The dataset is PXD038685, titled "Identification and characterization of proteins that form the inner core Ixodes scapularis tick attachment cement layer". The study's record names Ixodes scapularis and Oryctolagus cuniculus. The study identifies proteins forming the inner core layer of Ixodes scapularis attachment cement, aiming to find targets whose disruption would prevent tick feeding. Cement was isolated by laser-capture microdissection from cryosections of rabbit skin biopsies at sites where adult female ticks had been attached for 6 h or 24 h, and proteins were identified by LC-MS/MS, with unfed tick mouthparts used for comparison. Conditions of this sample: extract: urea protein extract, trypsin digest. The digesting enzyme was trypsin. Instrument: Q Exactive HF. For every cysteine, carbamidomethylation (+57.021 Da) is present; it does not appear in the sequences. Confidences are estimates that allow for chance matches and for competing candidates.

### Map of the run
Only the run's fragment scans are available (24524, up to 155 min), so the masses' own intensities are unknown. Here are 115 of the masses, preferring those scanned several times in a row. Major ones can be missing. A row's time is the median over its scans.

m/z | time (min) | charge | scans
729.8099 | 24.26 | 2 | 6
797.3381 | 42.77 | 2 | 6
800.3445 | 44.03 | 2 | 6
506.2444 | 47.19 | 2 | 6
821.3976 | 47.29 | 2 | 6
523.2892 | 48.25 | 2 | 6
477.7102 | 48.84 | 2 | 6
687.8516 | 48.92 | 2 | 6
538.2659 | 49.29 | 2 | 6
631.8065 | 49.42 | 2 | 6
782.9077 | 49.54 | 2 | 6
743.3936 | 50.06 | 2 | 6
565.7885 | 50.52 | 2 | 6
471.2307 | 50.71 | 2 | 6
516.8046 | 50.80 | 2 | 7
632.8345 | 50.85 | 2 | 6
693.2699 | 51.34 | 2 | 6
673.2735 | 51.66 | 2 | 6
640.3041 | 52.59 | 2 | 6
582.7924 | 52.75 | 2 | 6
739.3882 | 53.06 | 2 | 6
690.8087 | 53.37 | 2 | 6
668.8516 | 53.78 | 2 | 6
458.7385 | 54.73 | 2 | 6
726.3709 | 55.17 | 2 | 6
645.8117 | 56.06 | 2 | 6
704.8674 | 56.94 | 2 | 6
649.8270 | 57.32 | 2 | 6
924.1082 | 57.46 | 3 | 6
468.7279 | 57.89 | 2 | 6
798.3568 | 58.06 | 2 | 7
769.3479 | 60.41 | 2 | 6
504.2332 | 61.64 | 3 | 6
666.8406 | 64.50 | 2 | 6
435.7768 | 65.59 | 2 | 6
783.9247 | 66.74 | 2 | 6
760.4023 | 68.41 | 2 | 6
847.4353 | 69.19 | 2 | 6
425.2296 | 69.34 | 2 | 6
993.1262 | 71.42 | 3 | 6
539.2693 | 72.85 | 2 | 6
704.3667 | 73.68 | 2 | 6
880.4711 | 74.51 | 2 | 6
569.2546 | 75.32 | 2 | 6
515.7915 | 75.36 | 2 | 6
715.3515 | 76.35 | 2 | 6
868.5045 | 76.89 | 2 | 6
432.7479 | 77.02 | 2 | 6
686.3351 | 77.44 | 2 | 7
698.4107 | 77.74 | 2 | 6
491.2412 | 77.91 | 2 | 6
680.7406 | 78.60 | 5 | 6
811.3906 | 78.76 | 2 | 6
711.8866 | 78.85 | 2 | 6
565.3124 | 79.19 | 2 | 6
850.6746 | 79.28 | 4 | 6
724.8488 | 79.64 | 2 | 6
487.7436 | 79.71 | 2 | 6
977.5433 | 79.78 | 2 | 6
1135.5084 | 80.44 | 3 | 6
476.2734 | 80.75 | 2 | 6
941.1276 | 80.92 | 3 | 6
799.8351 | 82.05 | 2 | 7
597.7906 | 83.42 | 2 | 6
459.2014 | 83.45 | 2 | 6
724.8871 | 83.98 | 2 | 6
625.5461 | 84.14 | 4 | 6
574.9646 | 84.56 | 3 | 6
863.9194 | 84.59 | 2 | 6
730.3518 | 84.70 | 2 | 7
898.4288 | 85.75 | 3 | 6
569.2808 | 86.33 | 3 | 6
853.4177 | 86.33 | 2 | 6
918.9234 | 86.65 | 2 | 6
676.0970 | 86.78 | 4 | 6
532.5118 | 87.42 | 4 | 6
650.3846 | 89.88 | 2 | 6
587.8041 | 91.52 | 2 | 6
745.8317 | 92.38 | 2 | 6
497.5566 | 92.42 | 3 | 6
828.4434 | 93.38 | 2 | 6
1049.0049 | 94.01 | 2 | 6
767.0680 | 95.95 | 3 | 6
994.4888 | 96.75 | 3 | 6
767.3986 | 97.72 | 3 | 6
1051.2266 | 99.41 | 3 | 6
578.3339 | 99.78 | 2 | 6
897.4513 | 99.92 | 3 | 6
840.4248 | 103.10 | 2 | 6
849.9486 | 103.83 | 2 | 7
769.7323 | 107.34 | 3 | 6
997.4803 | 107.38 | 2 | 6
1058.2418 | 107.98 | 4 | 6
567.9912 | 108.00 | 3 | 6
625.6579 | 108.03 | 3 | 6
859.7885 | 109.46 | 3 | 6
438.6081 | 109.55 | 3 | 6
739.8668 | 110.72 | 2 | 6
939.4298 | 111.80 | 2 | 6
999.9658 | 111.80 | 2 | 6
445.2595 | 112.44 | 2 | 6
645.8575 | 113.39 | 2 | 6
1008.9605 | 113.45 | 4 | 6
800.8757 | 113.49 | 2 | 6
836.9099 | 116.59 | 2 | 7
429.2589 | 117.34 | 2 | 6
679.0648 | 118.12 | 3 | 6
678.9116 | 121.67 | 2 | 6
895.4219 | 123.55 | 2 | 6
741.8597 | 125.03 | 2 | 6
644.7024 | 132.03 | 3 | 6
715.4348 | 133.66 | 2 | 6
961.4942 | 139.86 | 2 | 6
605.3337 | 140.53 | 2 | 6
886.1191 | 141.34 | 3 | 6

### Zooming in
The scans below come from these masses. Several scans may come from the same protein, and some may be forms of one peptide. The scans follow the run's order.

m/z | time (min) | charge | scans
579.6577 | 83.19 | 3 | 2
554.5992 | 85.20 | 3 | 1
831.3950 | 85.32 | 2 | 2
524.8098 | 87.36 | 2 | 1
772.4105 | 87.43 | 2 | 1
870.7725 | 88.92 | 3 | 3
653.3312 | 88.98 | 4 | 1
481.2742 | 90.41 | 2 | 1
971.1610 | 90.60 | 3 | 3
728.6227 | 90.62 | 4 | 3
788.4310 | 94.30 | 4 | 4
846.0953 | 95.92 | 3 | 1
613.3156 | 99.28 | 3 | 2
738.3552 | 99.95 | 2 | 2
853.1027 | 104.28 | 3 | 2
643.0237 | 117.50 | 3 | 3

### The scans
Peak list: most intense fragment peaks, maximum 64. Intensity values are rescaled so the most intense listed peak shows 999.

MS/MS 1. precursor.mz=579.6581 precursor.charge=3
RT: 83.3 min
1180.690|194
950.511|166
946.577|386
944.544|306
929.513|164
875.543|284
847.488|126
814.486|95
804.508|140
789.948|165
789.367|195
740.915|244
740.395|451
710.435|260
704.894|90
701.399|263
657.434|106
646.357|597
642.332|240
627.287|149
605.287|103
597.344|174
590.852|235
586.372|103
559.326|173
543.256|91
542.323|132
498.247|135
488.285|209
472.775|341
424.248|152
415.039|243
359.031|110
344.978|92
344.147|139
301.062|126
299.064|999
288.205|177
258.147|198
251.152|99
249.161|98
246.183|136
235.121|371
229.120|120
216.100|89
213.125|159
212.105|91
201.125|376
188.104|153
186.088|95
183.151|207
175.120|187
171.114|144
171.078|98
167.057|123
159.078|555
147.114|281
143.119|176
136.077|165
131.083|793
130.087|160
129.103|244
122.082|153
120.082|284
Shortlist:
1. SAVANNPHAAFGLQLVK, confident, 99%
Peaks accounted for:
147.114 y1
246.183 y2
657.434 y6
804.508 y7
875.543 y8
946.577 y9
542.323 y10(2+)
1180.690 y11
590.852 y11(2+)
704.894 y13(2+)
789.948 y15(2+)
159.078 b2
258.147 b3
129.103 y1-H2O
130.087 y1-NH3
131.083 a2
120.082 imm. F

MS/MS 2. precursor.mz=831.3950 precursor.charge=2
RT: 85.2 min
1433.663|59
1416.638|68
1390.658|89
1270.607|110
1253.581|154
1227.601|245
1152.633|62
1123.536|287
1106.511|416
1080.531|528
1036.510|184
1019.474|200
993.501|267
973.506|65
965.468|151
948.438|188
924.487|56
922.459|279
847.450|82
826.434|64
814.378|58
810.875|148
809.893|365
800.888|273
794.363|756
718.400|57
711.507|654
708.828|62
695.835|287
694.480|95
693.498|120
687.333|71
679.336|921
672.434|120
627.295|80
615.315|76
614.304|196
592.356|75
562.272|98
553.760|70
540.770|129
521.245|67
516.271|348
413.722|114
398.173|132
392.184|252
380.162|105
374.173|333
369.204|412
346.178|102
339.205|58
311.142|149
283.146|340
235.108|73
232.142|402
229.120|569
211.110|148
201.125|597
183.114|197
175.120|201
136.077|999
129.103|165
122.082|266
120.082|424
Shortlist:
1. EVYFSAK(carb)DYFHGR, fairly confident, 90%
Peaks accounted for:
175.120 y1
232.142 y2
369.204 y3
516.271 y4
679.336 y5
794.363 y6
965.468 y7
1036.510 y8
1123.536 y9
562.272 y9(2+)
1270.607 y10
1433.663 y11
229.120 b2
392.184 b3
948.438 y7-NH3
1019.474 y8-NH3
1106.511 y9-NH3
553.760 y9-NH3(2+)
1253.581 y10-NH3
627.295 y10-NH3(2+)
1416.638 y11-NH3
708.828 y11-NH3(2+)
211.110 b2-H2O
374.173 b3-H2O
521.245 b4-H2O
201.125 a2
235.108 internal-FS
283.146 internal-YF-CO
311.142 internal-YF
380.162 internal-YFS-H2O
398.173 internal-YFS
120.082 imm. F
136.077 imm. Y

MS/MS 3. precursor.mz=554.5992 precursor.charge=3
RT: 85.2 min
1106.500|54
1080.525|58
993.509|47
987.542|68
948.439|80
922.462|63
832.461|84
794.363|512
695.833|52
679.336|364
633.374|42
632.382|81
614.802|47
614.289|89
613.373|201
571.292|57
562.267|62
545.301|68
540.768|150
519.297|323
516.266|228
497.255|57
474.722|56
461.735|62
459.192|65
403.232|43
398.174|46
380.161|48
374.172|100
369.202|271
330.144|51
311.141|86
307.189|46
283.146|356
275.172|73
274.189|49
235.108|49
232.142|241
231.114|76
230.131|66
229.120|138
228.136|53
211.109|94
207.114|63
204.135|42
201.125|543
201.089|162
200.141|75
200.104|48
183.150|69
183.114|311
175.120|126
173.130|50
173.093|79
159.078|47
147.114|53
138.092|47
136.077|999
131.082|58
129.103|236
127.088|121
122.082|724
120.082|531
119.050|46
Same neutral mass and time as scan 2, whose b2, y2, y3, y4, y5, y6 and y9(2+) recur. So it is probably the same peptide, though this scan can't settle it alone.
Shortlist: no confident match

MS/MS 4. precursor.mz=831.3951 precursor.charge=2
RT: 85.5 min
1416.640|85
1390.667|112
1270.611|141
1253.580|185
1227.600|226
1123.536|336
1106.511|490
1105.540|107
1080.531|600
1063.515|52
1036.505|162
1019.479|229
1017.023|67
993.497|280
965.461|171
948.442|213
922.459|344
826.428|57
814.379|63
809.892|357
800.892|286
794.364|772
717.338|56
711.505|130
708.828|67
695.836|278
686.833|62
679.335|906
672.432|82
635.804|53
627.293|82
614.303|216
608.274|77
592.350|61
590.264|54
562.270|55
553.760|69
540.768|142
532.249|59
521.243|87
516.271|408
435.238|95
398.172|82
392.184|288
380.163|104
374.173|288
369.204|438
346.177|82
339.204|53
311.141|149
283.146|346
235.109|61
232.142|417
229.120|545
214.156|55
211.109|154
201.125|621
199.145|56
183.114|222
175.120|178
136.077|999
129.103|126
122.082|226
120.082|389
The same precursor as scan 2 and at about the same time. Recurring here: that scan's y4, y5, y6, y7, y8, y9, y9(2+) and y10.
Shortlist:
1. EVYFSAK(carb)DYFHGR, fairly confident, 90%
Peaks accounted for:
175.120 y1
232.142 y2
369.204 y3
516.271 y4
679.335 y5
794.364 y6
965.461 y7
1036.505 y8
1123.536 y9
562.270 y9(2+)
1270.611 y10
635.804 y10(2+)
717.338 y11(2+)
229.120 b2
392.184 b3
948.442 y7-NH3
1019.479 y8-NH3
1106.511 y9-NH3
553.760 y9-NH3(2+)
1253.580 y10-NH3
627.293 y10-NH3(2+)
1416.640 y11-NH3
708.828 y11-NH3(2+)
211.109 b2-H2O
374.173 b3-H2O
521.243 b4-H2O
608.274 b5-H2O
201.125 a2
235.109 internal-FS
283.146 internal-YF-CO
311.141 internal-YF
380.163 internal-YFS-H2O
398.172 internal-YFS
120.082 imm. F
136.077 imm. Y

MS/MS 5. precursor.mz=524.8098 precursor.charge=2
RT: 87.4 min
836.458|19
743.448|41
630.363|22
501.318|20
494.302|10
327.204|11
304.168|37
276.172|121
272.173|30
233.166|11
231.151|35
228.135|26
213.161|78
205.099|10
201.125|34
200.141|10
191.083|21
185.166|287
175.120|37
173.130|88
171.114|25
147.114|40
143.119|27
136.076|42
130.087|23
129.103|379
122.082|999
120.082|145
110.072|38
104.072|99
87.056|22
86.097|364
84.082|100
Shortlist:
1. VLNLDYALK, tentative, 60%
Peaks accounted for:
147.114 y1
494.302 y4
836.458 y7
213.161 b2
327.204 b3
129.103 y1-H2O
130.087 y1-NH3
185.166 a2
84.082 imm. K-NH3
86.097 imm. L/I
87.056 imm. N
136.076 imm. Y

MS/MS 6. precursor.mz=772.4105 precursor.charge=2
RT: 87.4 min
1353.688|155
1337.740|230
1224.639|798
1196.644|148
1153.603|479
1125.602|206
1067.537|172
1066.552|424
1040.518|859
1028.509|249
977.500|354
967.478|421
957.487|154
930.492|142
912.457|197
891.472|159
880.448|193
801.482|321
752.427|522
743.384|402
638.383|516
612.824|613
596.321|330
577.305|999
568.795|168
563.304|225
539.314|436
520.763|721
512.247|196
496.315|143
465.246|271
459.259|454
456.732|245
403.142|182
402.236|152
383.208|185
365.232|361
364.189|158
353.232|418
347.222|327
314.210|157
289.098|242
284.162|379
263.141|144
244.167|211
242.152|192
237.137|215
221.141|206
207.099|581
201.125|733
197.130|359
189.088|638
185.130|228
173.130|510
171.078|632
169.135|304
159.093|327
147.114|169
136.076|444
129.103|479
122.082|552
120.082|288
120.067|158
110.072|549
Shortlist:
1. RPVWVNCQLALST, confident, 99%
Peaks accounted for:
120.067 y1
207.099 y2
353.232 b3
539.314 b4
638.383 b5
752.427 b6
912.457 b7
456.732 b7(2+)
1040.518 b8
520.763 b8(2+)
1153.603 b9
577.305 b9(2+)
1224.639 b10
612.824 b10(2+)
189.088 y2-H2O
237.137 b2-NH3
512.247 b8-NH3(2+)
568.795 b9-NH3(2+)
1125.602 a9
1196.644 a10
169.135 internal-PV-CO
173.130 internal-LS-CO
185.130 internal-LA
197.130 internal-PV
201.125 internal-LS
242.152 internal-QL
289.098 internal-CQ
383.208 internal-PVW
403.142 internal-NCQ
596.321 internal-PVWVN
159.093 imm. W

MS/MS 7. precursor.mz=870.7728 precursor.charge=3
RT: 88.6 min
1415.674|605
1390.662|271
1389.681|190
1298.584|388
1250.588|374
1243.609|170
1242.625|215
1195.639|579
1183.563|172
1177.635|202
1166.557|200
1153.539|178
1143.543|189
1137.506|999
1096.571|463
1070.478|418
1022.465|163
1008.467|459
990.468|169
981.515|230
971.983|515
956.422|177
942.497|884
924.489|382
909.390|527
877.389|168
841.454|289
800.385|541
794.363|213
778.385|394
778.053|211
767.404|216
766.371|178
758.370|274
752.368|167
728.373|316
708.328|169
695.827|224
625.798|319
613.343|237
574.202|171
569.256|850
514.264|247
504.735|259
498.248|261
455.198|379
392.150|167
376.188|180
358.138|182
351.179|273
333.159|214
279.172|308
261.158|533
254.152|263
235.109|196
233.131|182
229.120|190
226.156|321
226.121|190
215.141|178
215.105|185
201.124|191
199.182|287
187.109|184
Shortlist:
1. VDGNKVDLTPGVPYSHTAHDVELF, fairly confident, 90%
Peaks accounted for:
279.172 y2
1415.674 y12
708.328 y12(2+)
215.105 b2
514.264 b5
613.343 b6
841.454 b8
942.497 b9
1096.571 b11
1195.639 b12
728.373 b14(2+)
1166.557 b22(2+)
990.468 y18-H2O(2+)
924.489 b9-H2O
1177.635 b12-H2O
187.109 a2
254.152 internal-PGV

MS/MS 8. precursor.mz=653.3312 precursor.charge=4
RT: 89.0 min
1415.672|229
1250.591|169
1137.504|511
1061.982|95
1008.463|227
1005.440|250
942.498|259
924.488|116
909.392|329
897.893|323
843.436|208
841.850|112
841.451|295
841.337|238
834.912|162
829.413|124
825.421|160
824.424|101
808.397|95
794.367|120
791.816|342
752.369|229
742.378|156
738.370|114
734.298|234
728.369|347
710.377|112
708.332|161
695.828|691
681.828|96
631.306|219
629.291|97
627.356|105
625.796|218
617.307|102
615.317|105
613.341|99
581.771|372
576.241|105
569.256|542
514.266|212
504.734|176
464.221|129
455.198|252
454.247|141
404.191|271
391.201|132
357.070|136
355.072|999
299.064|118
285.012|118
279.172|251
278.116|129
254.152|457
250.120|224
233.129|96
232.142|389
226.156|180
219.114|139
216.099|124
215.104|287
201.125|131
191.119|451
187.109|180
Same neutral mass as scan 7, in a different charge state and at about the same time. Shared peaks include scan 7's b2, b5, b6, b8, b9, y2, y12 and y12(2+).
Shortlist:
1. VDGNKVDLTPGVPYSHTAHDVELF, fairly confident, 90%
Peaks accounted for:
279.172 y2
1415.672 y12
708.332 y12(2+)
834.912 y15(2+)
742.378 y20(3+)
215.104 b2
514.266 b5
613.341 b6
728.369 b7
841.451 b8
942.498 b9
824.424 b8-NH3
924.488 b9-H2O
187.109 a2

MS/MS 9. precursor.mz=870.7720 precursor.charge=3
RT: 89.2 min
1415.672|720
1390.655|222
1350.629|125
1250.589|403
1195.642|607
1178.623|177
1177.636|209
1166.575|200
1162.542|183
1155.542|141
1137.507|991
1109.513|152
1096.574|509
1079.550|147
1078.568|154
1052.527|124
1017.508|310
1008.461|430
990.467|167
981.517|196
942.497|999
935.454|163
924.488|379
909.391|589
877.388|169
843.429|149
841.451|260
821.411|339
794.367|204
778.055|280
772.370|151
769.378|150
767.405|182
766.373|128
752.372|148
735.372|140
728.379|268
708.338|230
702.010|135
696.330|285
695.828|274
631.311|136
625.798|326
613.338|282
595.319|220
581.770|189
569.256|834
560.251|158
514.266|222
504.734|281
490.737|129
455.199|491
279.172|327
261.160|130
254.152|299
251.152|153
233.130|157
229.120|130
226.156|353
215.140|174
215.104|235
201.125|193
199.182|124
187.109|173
Same neutral mass as scan 8, at another charge and at about the same time. Recurring here: scan 8's b2, b5, b6, b8, b9, y2, y12 and y12(2+).
Shortlist:
1. VDGNKVDLTPGVPYSHTAHDVELF, fairly confident, 90%
Peaks accounted for:
279.172 y2
1155.542 y10
1415.672 y12
708.338 y12(2+)
215.104 b2
514.266 b5
613.338 b6
841.451 b8
942.497 b9
1096.574 b11
1195.642 b12
728.379 b14(2+)
1052.527 b20(2+)
1166.575 b22(2+)
261.160 y2-H2O
595.319 b6-H2O
924.488 b9-H2O
1078.568 b11-H2O
1079.550 b11-NH3
1177.636 b12-H2O
1178.623 b12-NH3
187.109 a2
254.152 internal-PGV

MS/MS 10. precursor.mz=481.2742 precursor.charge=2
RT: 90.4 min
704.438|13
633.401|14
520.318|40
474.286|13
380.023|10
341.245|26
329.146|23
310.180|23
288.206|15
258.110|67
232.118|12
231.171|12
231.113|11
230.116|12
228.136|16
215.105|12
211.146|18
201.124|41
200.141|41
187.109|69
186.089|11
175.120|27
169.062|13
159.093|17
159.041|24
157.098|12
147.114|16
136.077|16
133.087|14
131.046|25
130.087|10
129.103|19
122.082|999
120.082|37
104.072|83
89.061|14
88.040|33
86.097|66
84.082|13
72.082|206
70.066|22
Shortlist:
1. (carb)-DVALPLYK, leaning, 75%
Peaks accounted for:
147.114 y1
310.180 y2
520.318 y4
633.401 y5
704.438 y6
159.041 b1
258.110 b2
329.146 b3
129.103 y1-H2O
130.087 y1-NH3
131.046 a1
230.116 a2
70.066 imm. P
72.082 imm. V
84.082 imm. K-NH3
86.097 imm. L/I
88.040 imm. D
136.077 imm. Y

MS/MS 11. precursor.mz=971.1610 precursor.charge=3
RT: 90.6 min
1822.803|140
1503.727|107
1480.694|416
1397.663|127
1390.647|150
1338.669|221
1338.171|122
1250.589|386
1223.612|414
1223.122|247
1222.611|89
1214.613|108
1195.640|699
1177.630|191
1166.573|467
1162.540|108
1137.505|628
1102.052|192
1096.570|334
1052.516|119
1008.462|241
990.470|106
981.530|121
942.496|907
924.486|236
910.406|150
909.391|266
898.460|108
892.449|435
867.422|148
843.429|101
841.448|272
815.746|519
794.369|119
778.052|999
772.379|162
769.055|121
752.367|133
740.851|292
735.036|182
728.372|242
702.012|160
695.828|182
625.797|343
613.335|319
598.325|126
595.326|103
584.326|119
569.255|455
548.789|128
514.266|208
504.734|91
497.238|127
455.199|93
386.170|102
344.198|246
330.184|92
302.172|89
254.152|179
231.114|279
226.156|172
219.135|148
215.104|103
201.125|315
Relative to scan 7, this peptide measures about 301.16 Da heavier. The peaks in common include scan 7's b2, b5, b6, b8, b9, b11, b12 and b22(2+).
Shortlist:
1. VDGNKVDLTPGVPYSHTAHDVELFTVT, confident, 99%
Peaks accounted for:
219.135 y2
215.104 b2
386.170 b4
514.266 b5
613.335 b6
841.448 b8
942.496 b9
1096.570 b11
548.789 b11(2+)
1195.640 b12
598.325 b12(2+)
1052.516 b20(2+)
1102.052 b21(2+)
1166.573 b22(2+)
1223.122 b23(2+)
201.125 y2-H2O
302.172 y3-H2O
1214.613 y11-H2O
497.238 b5-NH3
595.326 b6-H2O
924.486 b9-H2O
1177.630 b12-H2O
1338.171 b25-H2O(2+)
1338.669 b25-NH3(2+)
254.152 internal-PGV

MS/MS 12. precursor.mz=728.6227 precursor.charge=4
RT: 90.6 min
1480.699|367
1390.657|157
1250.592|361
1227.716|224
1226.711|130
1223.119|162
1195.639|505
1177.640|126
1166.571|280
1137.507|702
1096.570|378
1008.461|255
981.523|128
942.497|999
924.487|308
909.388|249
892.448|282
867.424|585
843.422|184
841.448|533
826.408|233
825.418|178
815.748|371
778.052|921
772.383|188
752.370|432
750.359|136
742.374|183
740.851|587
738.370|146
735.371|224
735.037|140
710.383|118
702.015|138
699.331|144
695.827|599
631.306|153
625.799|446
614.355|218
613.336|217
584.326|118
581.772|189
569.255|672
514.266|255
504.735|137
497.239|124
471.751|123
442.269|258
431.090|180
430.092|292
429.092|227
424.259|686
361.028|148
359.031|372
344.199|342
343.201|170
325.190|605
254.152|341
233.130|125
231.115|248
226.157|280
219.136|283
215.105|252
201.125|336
Same neutral mass as scan 11, in a different charge state and at about the same time. The peaks in common include that scan's b6, b8, b9, b11, b12, b22(2+), b23(2+) and y2.
Shortlist:
1. VDGNKVDLTPGVPYSHTAHDVELFTVT, fairly confident, 90%
Peaks accounted for:
219.136 y2
215.105 b2
514.266 b5
613.336 b6
841.448 b8
942.497 b9
471.751 b9(2+)
1096.570 b11
1195.639 b12
702.015 b20(3+)
735.037 b21(3+)
1166.571 b22(2+)
778.052 b22(3+)
1223.119 b23(2+)
815.748 b23(3+)
201.125 y2-H2O
497.239 b5-NH3
924.487 b9-H2O
1177.640 b12-H2O
254.152 internal-PGV
343.201 internal-KVD
735.371 b21(3+) iso1

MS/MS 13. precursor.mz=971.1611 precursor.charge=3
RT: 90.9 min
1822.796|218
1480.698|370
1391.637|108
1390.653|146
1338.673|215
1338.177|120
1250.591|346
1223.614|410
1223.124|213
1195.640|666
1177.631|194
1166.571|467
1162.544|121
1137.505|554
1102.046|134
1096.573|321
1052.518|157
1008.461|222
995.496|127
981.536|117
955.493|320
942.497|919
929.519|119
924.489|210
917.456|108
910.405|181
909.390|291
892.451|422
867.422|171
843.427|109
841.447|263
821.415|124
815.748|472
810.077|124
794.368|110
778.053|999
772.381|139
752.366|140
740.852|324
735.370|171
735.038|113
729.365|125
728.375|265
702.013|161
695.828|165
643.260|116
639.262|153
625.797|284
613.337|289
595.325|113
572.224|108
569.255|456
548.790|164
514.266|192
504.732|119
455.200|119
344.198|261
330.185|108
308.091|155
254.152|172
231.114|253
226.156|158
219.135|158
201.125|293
Same neutral mass as scan 12, at another charge and at about the same time. Shared peaks include that scan's b6, b8, b9, b11, b12, b22(2+), b23(2+) and y2.
Shortlist:
1. VDGNKVDLTPGVPYSHTAHDVELFTVT, fairly confident, 90%
Peaks accounted for:
219.135 y2
514.266 b5
613.337 b6
841.447 b8
942.497 b9
1096.573 b11
548.790 b11(2+)
1195.640 b12
1052.518 b20(2+)
1102.046 b21(2+)
1166.571 b22(2+)
1223.124 b23(2+)
201.125 y2-H2O
595.325 b6-H2O
924.489 b9-H2O
1177.631 b12-H2O
1338.177 b25-H2O(2+)
1338.673 b25-NH3(2+)
254.152 internal-PGV

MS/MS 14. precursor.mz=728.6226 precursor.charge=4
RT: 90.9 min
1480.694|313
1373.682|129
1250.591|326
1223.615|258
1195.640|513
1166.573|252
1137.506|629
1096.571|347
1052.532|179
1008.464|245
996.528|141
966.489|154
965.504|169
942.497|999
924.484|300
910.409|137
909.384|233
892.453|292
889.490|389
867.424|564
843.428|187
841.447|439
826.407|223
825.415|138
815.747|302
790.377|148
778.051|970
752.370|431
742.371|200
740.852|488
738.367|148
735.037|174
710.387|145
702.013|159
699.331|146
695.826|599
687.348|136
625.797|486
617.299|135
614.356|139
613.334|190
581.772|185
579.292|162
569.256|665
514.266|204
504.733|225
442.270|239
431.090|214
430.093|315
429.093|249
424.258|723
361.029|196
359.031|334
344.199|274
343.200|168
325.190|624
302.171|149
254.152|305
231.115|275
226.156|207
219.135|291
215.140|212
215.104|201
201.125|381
The same neutral mass as scan 11, at another charge and at about the same time. The peaks in common include scan 11's b5, b6, b8, b9, b11, b12, b22(2+) and y2.
Shortlist:
1. VDGNKVDLTPGVPYSHTAHDVELFTVT, fairly confident, 90%
Peaks accounted for:
219.135 y2
215.104 b2
514.266 b5
613.334 b6
841.447 b8
942.497 b9
1096.571 b11
1195.640 b12
702.013 b20(3+)
735.037 b21(3+)
1166.573 b22(2+)
778.051 b22(3+)
815.747 b23(3+)
201.125 y2-H2O
302.171 y3-H2O
924.484 b9-H2O
254.152 internal-PGV
343.200 internal-KVD

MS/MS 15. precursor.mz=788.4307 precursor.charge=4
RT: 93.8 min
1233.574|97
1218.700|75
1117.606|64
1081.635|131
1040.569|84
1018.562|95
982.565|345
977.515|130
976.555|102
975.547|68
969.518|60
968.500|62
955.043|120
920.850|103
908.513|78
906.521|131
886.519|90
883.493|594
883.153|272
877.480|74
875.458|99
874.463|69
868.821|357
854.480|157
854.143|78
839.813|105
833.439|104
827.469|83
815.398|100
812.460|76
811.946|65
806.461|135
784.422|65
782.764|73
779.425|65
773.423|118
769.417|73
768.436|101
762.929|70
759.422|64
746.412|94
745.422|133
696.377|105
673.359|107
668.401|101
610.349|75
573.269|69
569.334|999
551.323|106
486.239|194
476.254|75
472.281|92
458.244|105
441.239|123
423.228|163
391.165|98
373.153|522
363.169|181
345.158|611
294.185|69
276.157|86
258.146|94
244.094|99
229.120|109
Shortlist: unidentified

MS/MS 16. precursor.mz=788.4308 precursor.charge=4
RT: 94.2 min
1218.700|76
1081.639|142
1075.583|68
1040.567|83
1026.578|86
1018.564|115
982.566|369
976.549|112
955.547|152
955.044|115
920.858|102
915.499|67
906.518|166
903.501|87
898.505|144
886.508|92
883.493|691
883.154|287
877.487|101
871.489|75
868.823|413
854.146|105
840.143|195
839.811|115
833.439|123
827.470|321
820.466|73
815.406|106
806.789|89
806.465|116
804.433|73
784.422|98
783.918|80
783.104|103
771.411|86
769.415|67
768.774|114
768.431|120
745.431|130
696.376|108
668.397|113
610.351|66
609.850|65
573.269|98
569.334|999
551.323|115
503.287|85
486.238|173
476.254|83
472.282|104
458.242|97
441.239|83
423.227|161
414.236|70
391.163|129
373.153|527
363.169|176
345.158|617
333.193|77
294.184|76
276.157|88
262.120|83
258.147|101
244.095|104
Shortlist: unknown

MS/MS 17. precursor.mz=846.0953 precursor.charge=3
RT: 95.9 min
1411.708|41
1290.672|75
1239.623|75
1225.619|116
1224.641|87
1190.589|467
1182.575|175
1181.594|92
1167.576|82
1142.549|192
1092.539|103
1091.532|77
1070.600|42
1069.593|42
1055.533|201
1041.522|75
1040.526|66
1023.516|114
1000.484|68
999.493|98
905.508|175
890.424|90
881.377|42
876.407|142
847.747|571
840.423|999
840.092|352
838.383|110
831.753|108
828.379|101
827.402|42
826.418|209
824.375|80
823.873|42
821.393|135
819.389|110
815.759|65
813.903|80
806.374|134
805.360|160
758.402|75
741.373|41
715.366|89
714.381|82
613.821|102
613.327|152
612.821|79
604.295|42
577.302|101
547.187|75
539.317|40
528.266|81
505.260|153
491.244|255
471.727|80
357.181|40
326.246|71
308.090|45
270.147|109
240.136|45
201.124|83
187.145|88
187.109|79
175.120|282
Shortlist: not identified

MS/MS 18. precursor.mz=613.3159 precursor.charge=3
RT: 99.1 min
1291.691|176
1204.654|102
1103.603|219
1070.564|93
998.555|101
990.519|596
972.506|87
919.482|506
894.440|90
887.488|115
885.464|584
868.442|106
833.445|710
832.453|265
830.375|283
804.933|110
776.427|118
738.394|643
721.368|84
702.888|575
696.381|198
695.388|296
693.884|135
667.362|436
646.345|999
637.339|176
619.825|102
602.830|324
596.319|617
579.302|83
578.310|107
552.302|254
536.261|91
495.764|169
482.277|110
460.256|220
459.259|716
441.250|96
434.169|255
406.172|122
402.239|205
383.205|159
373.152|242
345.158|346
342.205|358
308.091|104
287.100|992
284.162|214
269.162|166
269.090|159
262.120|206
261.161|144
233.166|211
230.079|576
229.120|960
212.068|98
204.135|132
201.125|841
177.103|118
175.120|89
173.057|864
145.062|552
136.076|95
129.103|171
Shortlist:
1. (carb)-EGGFLSTLASHVHGPTGK, fairly confident, 90%
Peaks accounted for:
204.135 y2
402.239 y4
459.259 y5
596.319 y6
695.388 y7
832.453 y8
919.482 y9
990.519 y10
495.764 y10(2+)
1103.603 y11
552.302 y11(2+)
1204.654 y12
602.830 y12(2+)
1291.691 y13
646.345 y13(2+)
702.888 y14(2+)
776.427 y15(2+)
804.933 y16(2+)
833.445 y17(2+)
173.057 b1
230.079 b2
287.100 b3
434.169 b4
129.103 y1-H2O
441.250 y5-H2O
578.310 y6-H2O
972.506 y10-H2O
637.339 y13-H2O(2+)
693.884 y14-H2O(2+)
212.068 b2-H2O
269.090 b3-H2O
145.062 a1
406.172 a4
201.125 internal-LS
233.166 internal-FL-CO
261.161 internal-FL
262.120 internal-GGF

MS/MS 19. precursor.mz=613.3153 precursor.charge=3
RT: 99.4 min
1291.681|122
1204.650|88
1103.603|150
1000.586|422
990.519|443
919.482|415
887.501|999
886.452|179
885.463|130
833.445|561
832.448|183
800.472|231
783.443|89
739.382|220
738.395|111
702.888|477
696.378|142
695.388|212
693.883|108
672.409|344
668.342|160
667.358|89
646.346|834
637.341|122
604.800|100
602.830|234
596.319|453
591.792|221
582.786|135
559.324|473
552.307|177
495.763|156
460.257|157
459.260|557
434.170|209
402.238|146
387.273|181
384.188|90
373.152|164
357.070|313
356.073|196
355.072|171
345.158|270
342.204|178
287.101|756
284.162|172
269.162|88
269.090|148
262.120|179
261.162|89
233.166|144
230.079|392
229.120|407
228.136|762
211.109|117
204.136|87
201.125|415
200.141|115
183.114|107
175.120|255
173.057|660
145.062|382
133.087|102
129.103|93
Same precursor as scan 18 and at about the same time. Recurring here: that scan's y11, y11(2+), y12, y12(2+), y13, y13(2+), y14(2+) and y17(2+).
Shortlist:
1. (carb)-EGGFLSTLASHVHGPTGK, fairly confident, 90%
Peaks accounted for:
204.136 y2
402.238 y4
459.260 y5
596.319 y6
695.388 y7
832.448 y8
919.482 y9
990.519 y10
495.763 y10(2+)
1103.603 y11
552.307 y11(2+)
1204.650 y12
602.830 y12(2+)
1291.681 y13
646.346 y13(2+)
702.888 y14(2+)
833.445 y17(2+)
173.057 b1
230.079 b2
287.101 b3
434.170 b4
129.103 y1-H2O
637.341 y13-H2O(2+)
693.883 y14-H2O(2+)
269.090 b3-H2O
145.062 a1
183.114 internal-LS-H2O
201.125 internal-LS
233.166 internal-FL-CO
261.162 internal-FL
262.120 internal-GGF

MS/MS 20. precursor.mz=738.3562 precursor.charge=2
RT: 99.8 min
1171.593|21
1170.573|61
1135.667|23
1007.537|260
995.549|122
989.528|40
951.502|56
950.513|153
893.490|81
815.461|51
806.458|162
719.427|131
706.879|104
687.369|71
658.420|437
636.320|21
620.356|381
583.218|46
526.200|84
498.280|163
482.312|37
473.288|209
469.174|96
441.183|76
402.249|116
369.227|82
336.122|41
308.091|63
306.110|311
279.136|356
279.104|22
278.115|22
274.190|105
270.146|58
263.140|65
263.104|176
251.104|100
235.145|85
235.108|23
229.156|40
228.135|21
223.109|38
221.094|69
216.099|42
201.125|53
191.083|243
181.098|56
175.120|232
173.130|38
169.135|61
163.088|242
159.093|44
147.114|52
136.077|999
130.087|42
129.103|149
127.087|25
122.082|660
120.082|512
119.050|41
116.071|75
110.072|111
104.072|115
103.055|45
Shortlist:
1. (carb)-FDYGGSSVFAQVR, fairly confident, 90%
Peaks accounted for:
175.120 y1
274.190 y2
402.249 y3
473.288 y4
620.356 y5
719.427 y6
806.458 y7
893.490 y8
950.513 y9
1007.537 y10
191.083 b1
306.110 b2
469.174 b3
526.200 b4
583.218 b5
989.528 y10-H2O
163.088 a1
278.115 a2
441.183 a3
221.094 internal-YG
228.135 internal-QV
336.122 internal-DYG
120.082 imm. F
136.077 imm. Y

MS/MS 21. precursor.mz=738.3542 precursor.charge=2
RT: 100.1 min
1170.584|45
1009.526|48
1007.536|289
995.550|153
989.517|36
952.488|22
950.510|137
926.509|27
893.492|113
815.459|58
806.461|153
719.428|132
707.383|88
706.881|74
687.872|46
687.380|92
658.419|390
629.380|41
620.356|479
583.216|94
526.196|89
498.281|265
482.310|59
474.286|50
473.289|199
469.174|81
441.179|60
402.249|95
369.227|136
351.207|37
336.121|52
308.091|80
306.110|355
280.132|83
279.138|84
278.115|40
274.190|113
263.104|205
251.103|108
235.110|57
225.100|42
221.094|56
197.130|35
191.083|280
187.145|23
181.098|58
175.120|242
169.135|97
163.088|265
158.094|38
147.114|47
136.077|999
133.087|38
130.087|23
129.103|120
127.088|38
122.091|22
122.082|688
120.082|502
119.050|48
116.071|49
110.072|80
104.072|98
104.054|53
Same precursor as scan 20 and at about the same time. Recurring here: scan 20's y3, y4, y5, y6, y7, y8, y9 and y10.
Shortlist:
1. (carb)-FDYGGSSVFAQVR, fairly confident, 90%
Peaks accounted for:
175.120 y1
274.190 y2
402.249 y3
473.289 y4
620.356 y5
719.428 y6
806.461 y7
893.492 y8
950.510 y9
1007.536 y10
191.083 b1
306.110 b2
469.174 b3
526.196 b4
583.216 b5
158.094 y1-NH3
989.517 y10-H2O
163.088 a1
278.115 a2
441.179 a3
221.094 internal-YG
336.121 internal-DYG
120.082 imm. F
136.077 imm. Y

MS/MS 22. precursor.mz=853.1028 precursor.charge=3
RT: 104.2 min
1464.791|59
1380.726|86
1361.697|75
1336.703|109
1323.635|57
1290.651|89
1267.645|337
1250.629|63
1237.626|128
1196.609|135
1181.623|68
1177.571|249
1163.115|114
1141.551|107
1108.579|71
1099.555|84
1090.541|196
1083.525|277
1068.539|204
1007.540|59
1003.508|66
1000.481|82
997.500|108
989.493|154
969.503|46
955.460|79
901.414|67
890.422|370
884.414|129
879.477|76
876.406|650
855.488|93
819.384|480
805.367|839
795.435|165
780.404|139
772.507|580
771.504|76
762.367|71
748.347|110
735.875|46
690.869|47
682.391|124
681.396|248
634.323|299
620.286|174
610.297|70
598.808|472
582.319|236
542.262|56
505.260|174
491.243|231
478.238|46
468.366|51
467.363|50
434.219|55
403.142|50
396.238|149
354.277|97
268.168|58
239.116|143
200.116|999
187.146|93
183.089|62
Shortlist:
1. (carb)-RPVWVNCQLALSTLAGQEGCVR, fairly confident, 85%
Peaks accounted for:
434.219 y3
491.243 y4
620.286 y5
748.347 y6
805.367 y7
876.406 y8
989.493 y9
1090.541 y10
1177.571 y11
1290.651 y12
1361.697 y13
200.116 b1
396.238 b3
582.319 b4
795.435 b6
955.460 b7
478.238 b7(2+)
1083.525 b8
542.262 b8(2+)
1196.609 b9
598.808 b9(2+)
1267.645 b10
634.323 b10(2+)
1380.726 b11
690.869 b11(2+)
969.503 b17(2+)
1250.629 b10-NH3
403.142 internal-NCQ

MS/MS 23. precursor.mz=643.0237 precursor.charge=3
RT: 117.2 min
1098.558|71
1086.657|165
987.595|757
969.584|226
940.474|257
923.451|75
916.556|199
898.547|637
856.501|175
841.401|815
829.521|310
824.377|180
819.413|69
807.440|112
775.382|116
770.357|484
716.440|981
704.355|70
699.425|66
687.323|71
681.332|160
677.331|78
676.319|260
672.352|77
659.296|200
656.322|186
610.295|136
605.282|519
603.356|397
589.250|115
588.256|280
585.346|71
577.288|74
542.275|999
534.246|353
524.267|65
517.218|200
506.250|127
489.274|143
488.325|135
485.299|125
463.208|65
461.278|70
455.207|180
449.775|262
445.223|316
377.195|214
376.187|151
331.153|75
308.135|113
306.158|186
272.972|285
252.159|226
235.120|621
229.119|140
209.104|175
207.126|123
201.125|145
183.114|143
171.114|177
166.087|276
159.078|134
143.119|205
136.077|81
Shortlist:
1. KVFLDLLSAVANNPHAAF, confident, 99%
Peaks accounted for:
166.087 y1
445.223 y4
542.275 y5
656.322 y6
770.357 y7
841.401 y8
940.474 y9
506.250 y10(2+)
488.325 b4
603.356 b5
716.440 b6
829.521 b7
916.556 b8
987.595 b9
1086.657 b10
824.377 y8-NH3
923.451 y9-NH3
585.346 b5-H2O
898.547 b8-H2O
449.775 b8-H2O(2+)
969.584 b9-H2O
485.299 b9-H2O(2+)
143.119 internal-AV-CO
159.078 internal-SA
171.114 internal-AV
183.114 internal-LS-H2O
201.125 internal-LS
207.126 internal-PH-CO
209.104 internal-HA
229.119 internal-LD
235.120 internal-PH
306.158 internal-PHA
376.187 internal-FLD
377.195 internal-PHAA
463.208 internal-NNPH
489.274 internal-FLDL

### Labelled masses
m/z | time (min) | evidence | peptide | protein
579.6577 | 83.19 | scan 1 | SAVANNPHAAFGLQLVK | a variant or close relative of Putative vitellogenin-2 (A0A4D5RG15)
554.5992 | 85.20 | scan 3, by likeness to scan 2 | EVYFSAK(carb)DYFHGR | a variant or close relative of Putative vitellogenin-2 (A0A4D5RG15)
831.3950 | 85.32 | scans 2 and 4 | EVYFSAK(carb)DYFHGR | a variant or close relative of Putative vitellogenin-2 (A0A4D5RG15)
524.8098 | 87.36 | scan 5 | VLNLDYALK (uncertain) | a variant or close relative of Putative vitellogenin-2 (A0A4D5RG15), if the peptide is right
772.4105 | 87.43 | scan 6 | RPVWVNCQLALST | a variant or close relative of Putative vitellogenin-2 (A0A4D5RG15)
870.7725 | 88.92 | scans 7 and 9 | VDGNKVDLTPGVPYSHTAHDVELF | a variant or close relative of Putative vitellogenin-2 (A0A4D5RG15)
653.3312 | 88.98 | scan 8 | VDGNKVDLTPGVPYSHTAHDVELF | a variant or close relative of Putative vitellogenin-2 (A0A4D5RG15)
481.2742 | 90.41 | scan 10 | (carb)-DVALPLYK (uncertain) | a variant or close relative of Putative vitellogenin-2 (A0A4D5RG15), if the peptide is right
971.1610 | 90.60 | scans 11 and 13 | VDGNKVDLTPGVPYSHTAHDVELFTVT | a variant or close relative of Putative vitellogenin-2 (A0A4D5RG15)
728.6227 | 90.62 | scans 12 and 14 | VDGNKVDLTPGVPYSHTAHDVELFTVT | a variant or close relative of Putative vitellogenin-2 (A0A4D5RG15)
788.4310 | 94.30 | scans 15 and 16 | unassigned | -
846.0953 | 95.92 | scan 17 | unassigned | -
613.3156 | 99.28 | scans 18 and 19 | (carb)-EGGFLSTLASHVHGPTGK | a variant or close relative of Putative vitellogenin-2 (A0A4D5RG15)
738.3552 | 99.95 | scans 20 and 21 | (carb)-FDYGGSSVFAQVR | a variant or close relative of Putative vitellogenin-2 (A0A4D5RG15)
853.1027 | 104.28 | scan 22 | (carb)-RPVWVNCQLALSTLAGQEGCVR | a variant or close relative of Putative vitellogenin-2 (A0A4D5RG15)
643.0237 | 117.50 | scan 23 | KVFLDLLSAVANNPHAAF | a variant or close relative of Putative vitellogenin-2 (A0A4D5RG15)

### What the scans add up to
- Scans 1, 2, 4, 6, 7, 8, 9, 11, 12, 13, 14, 18, 19, 20, 21, 22 and 23: 9 peptides of Putative vitellogenin-2 (A0A4D5RG15) or of its close relatives. Scans 5 and 10 may belong here too.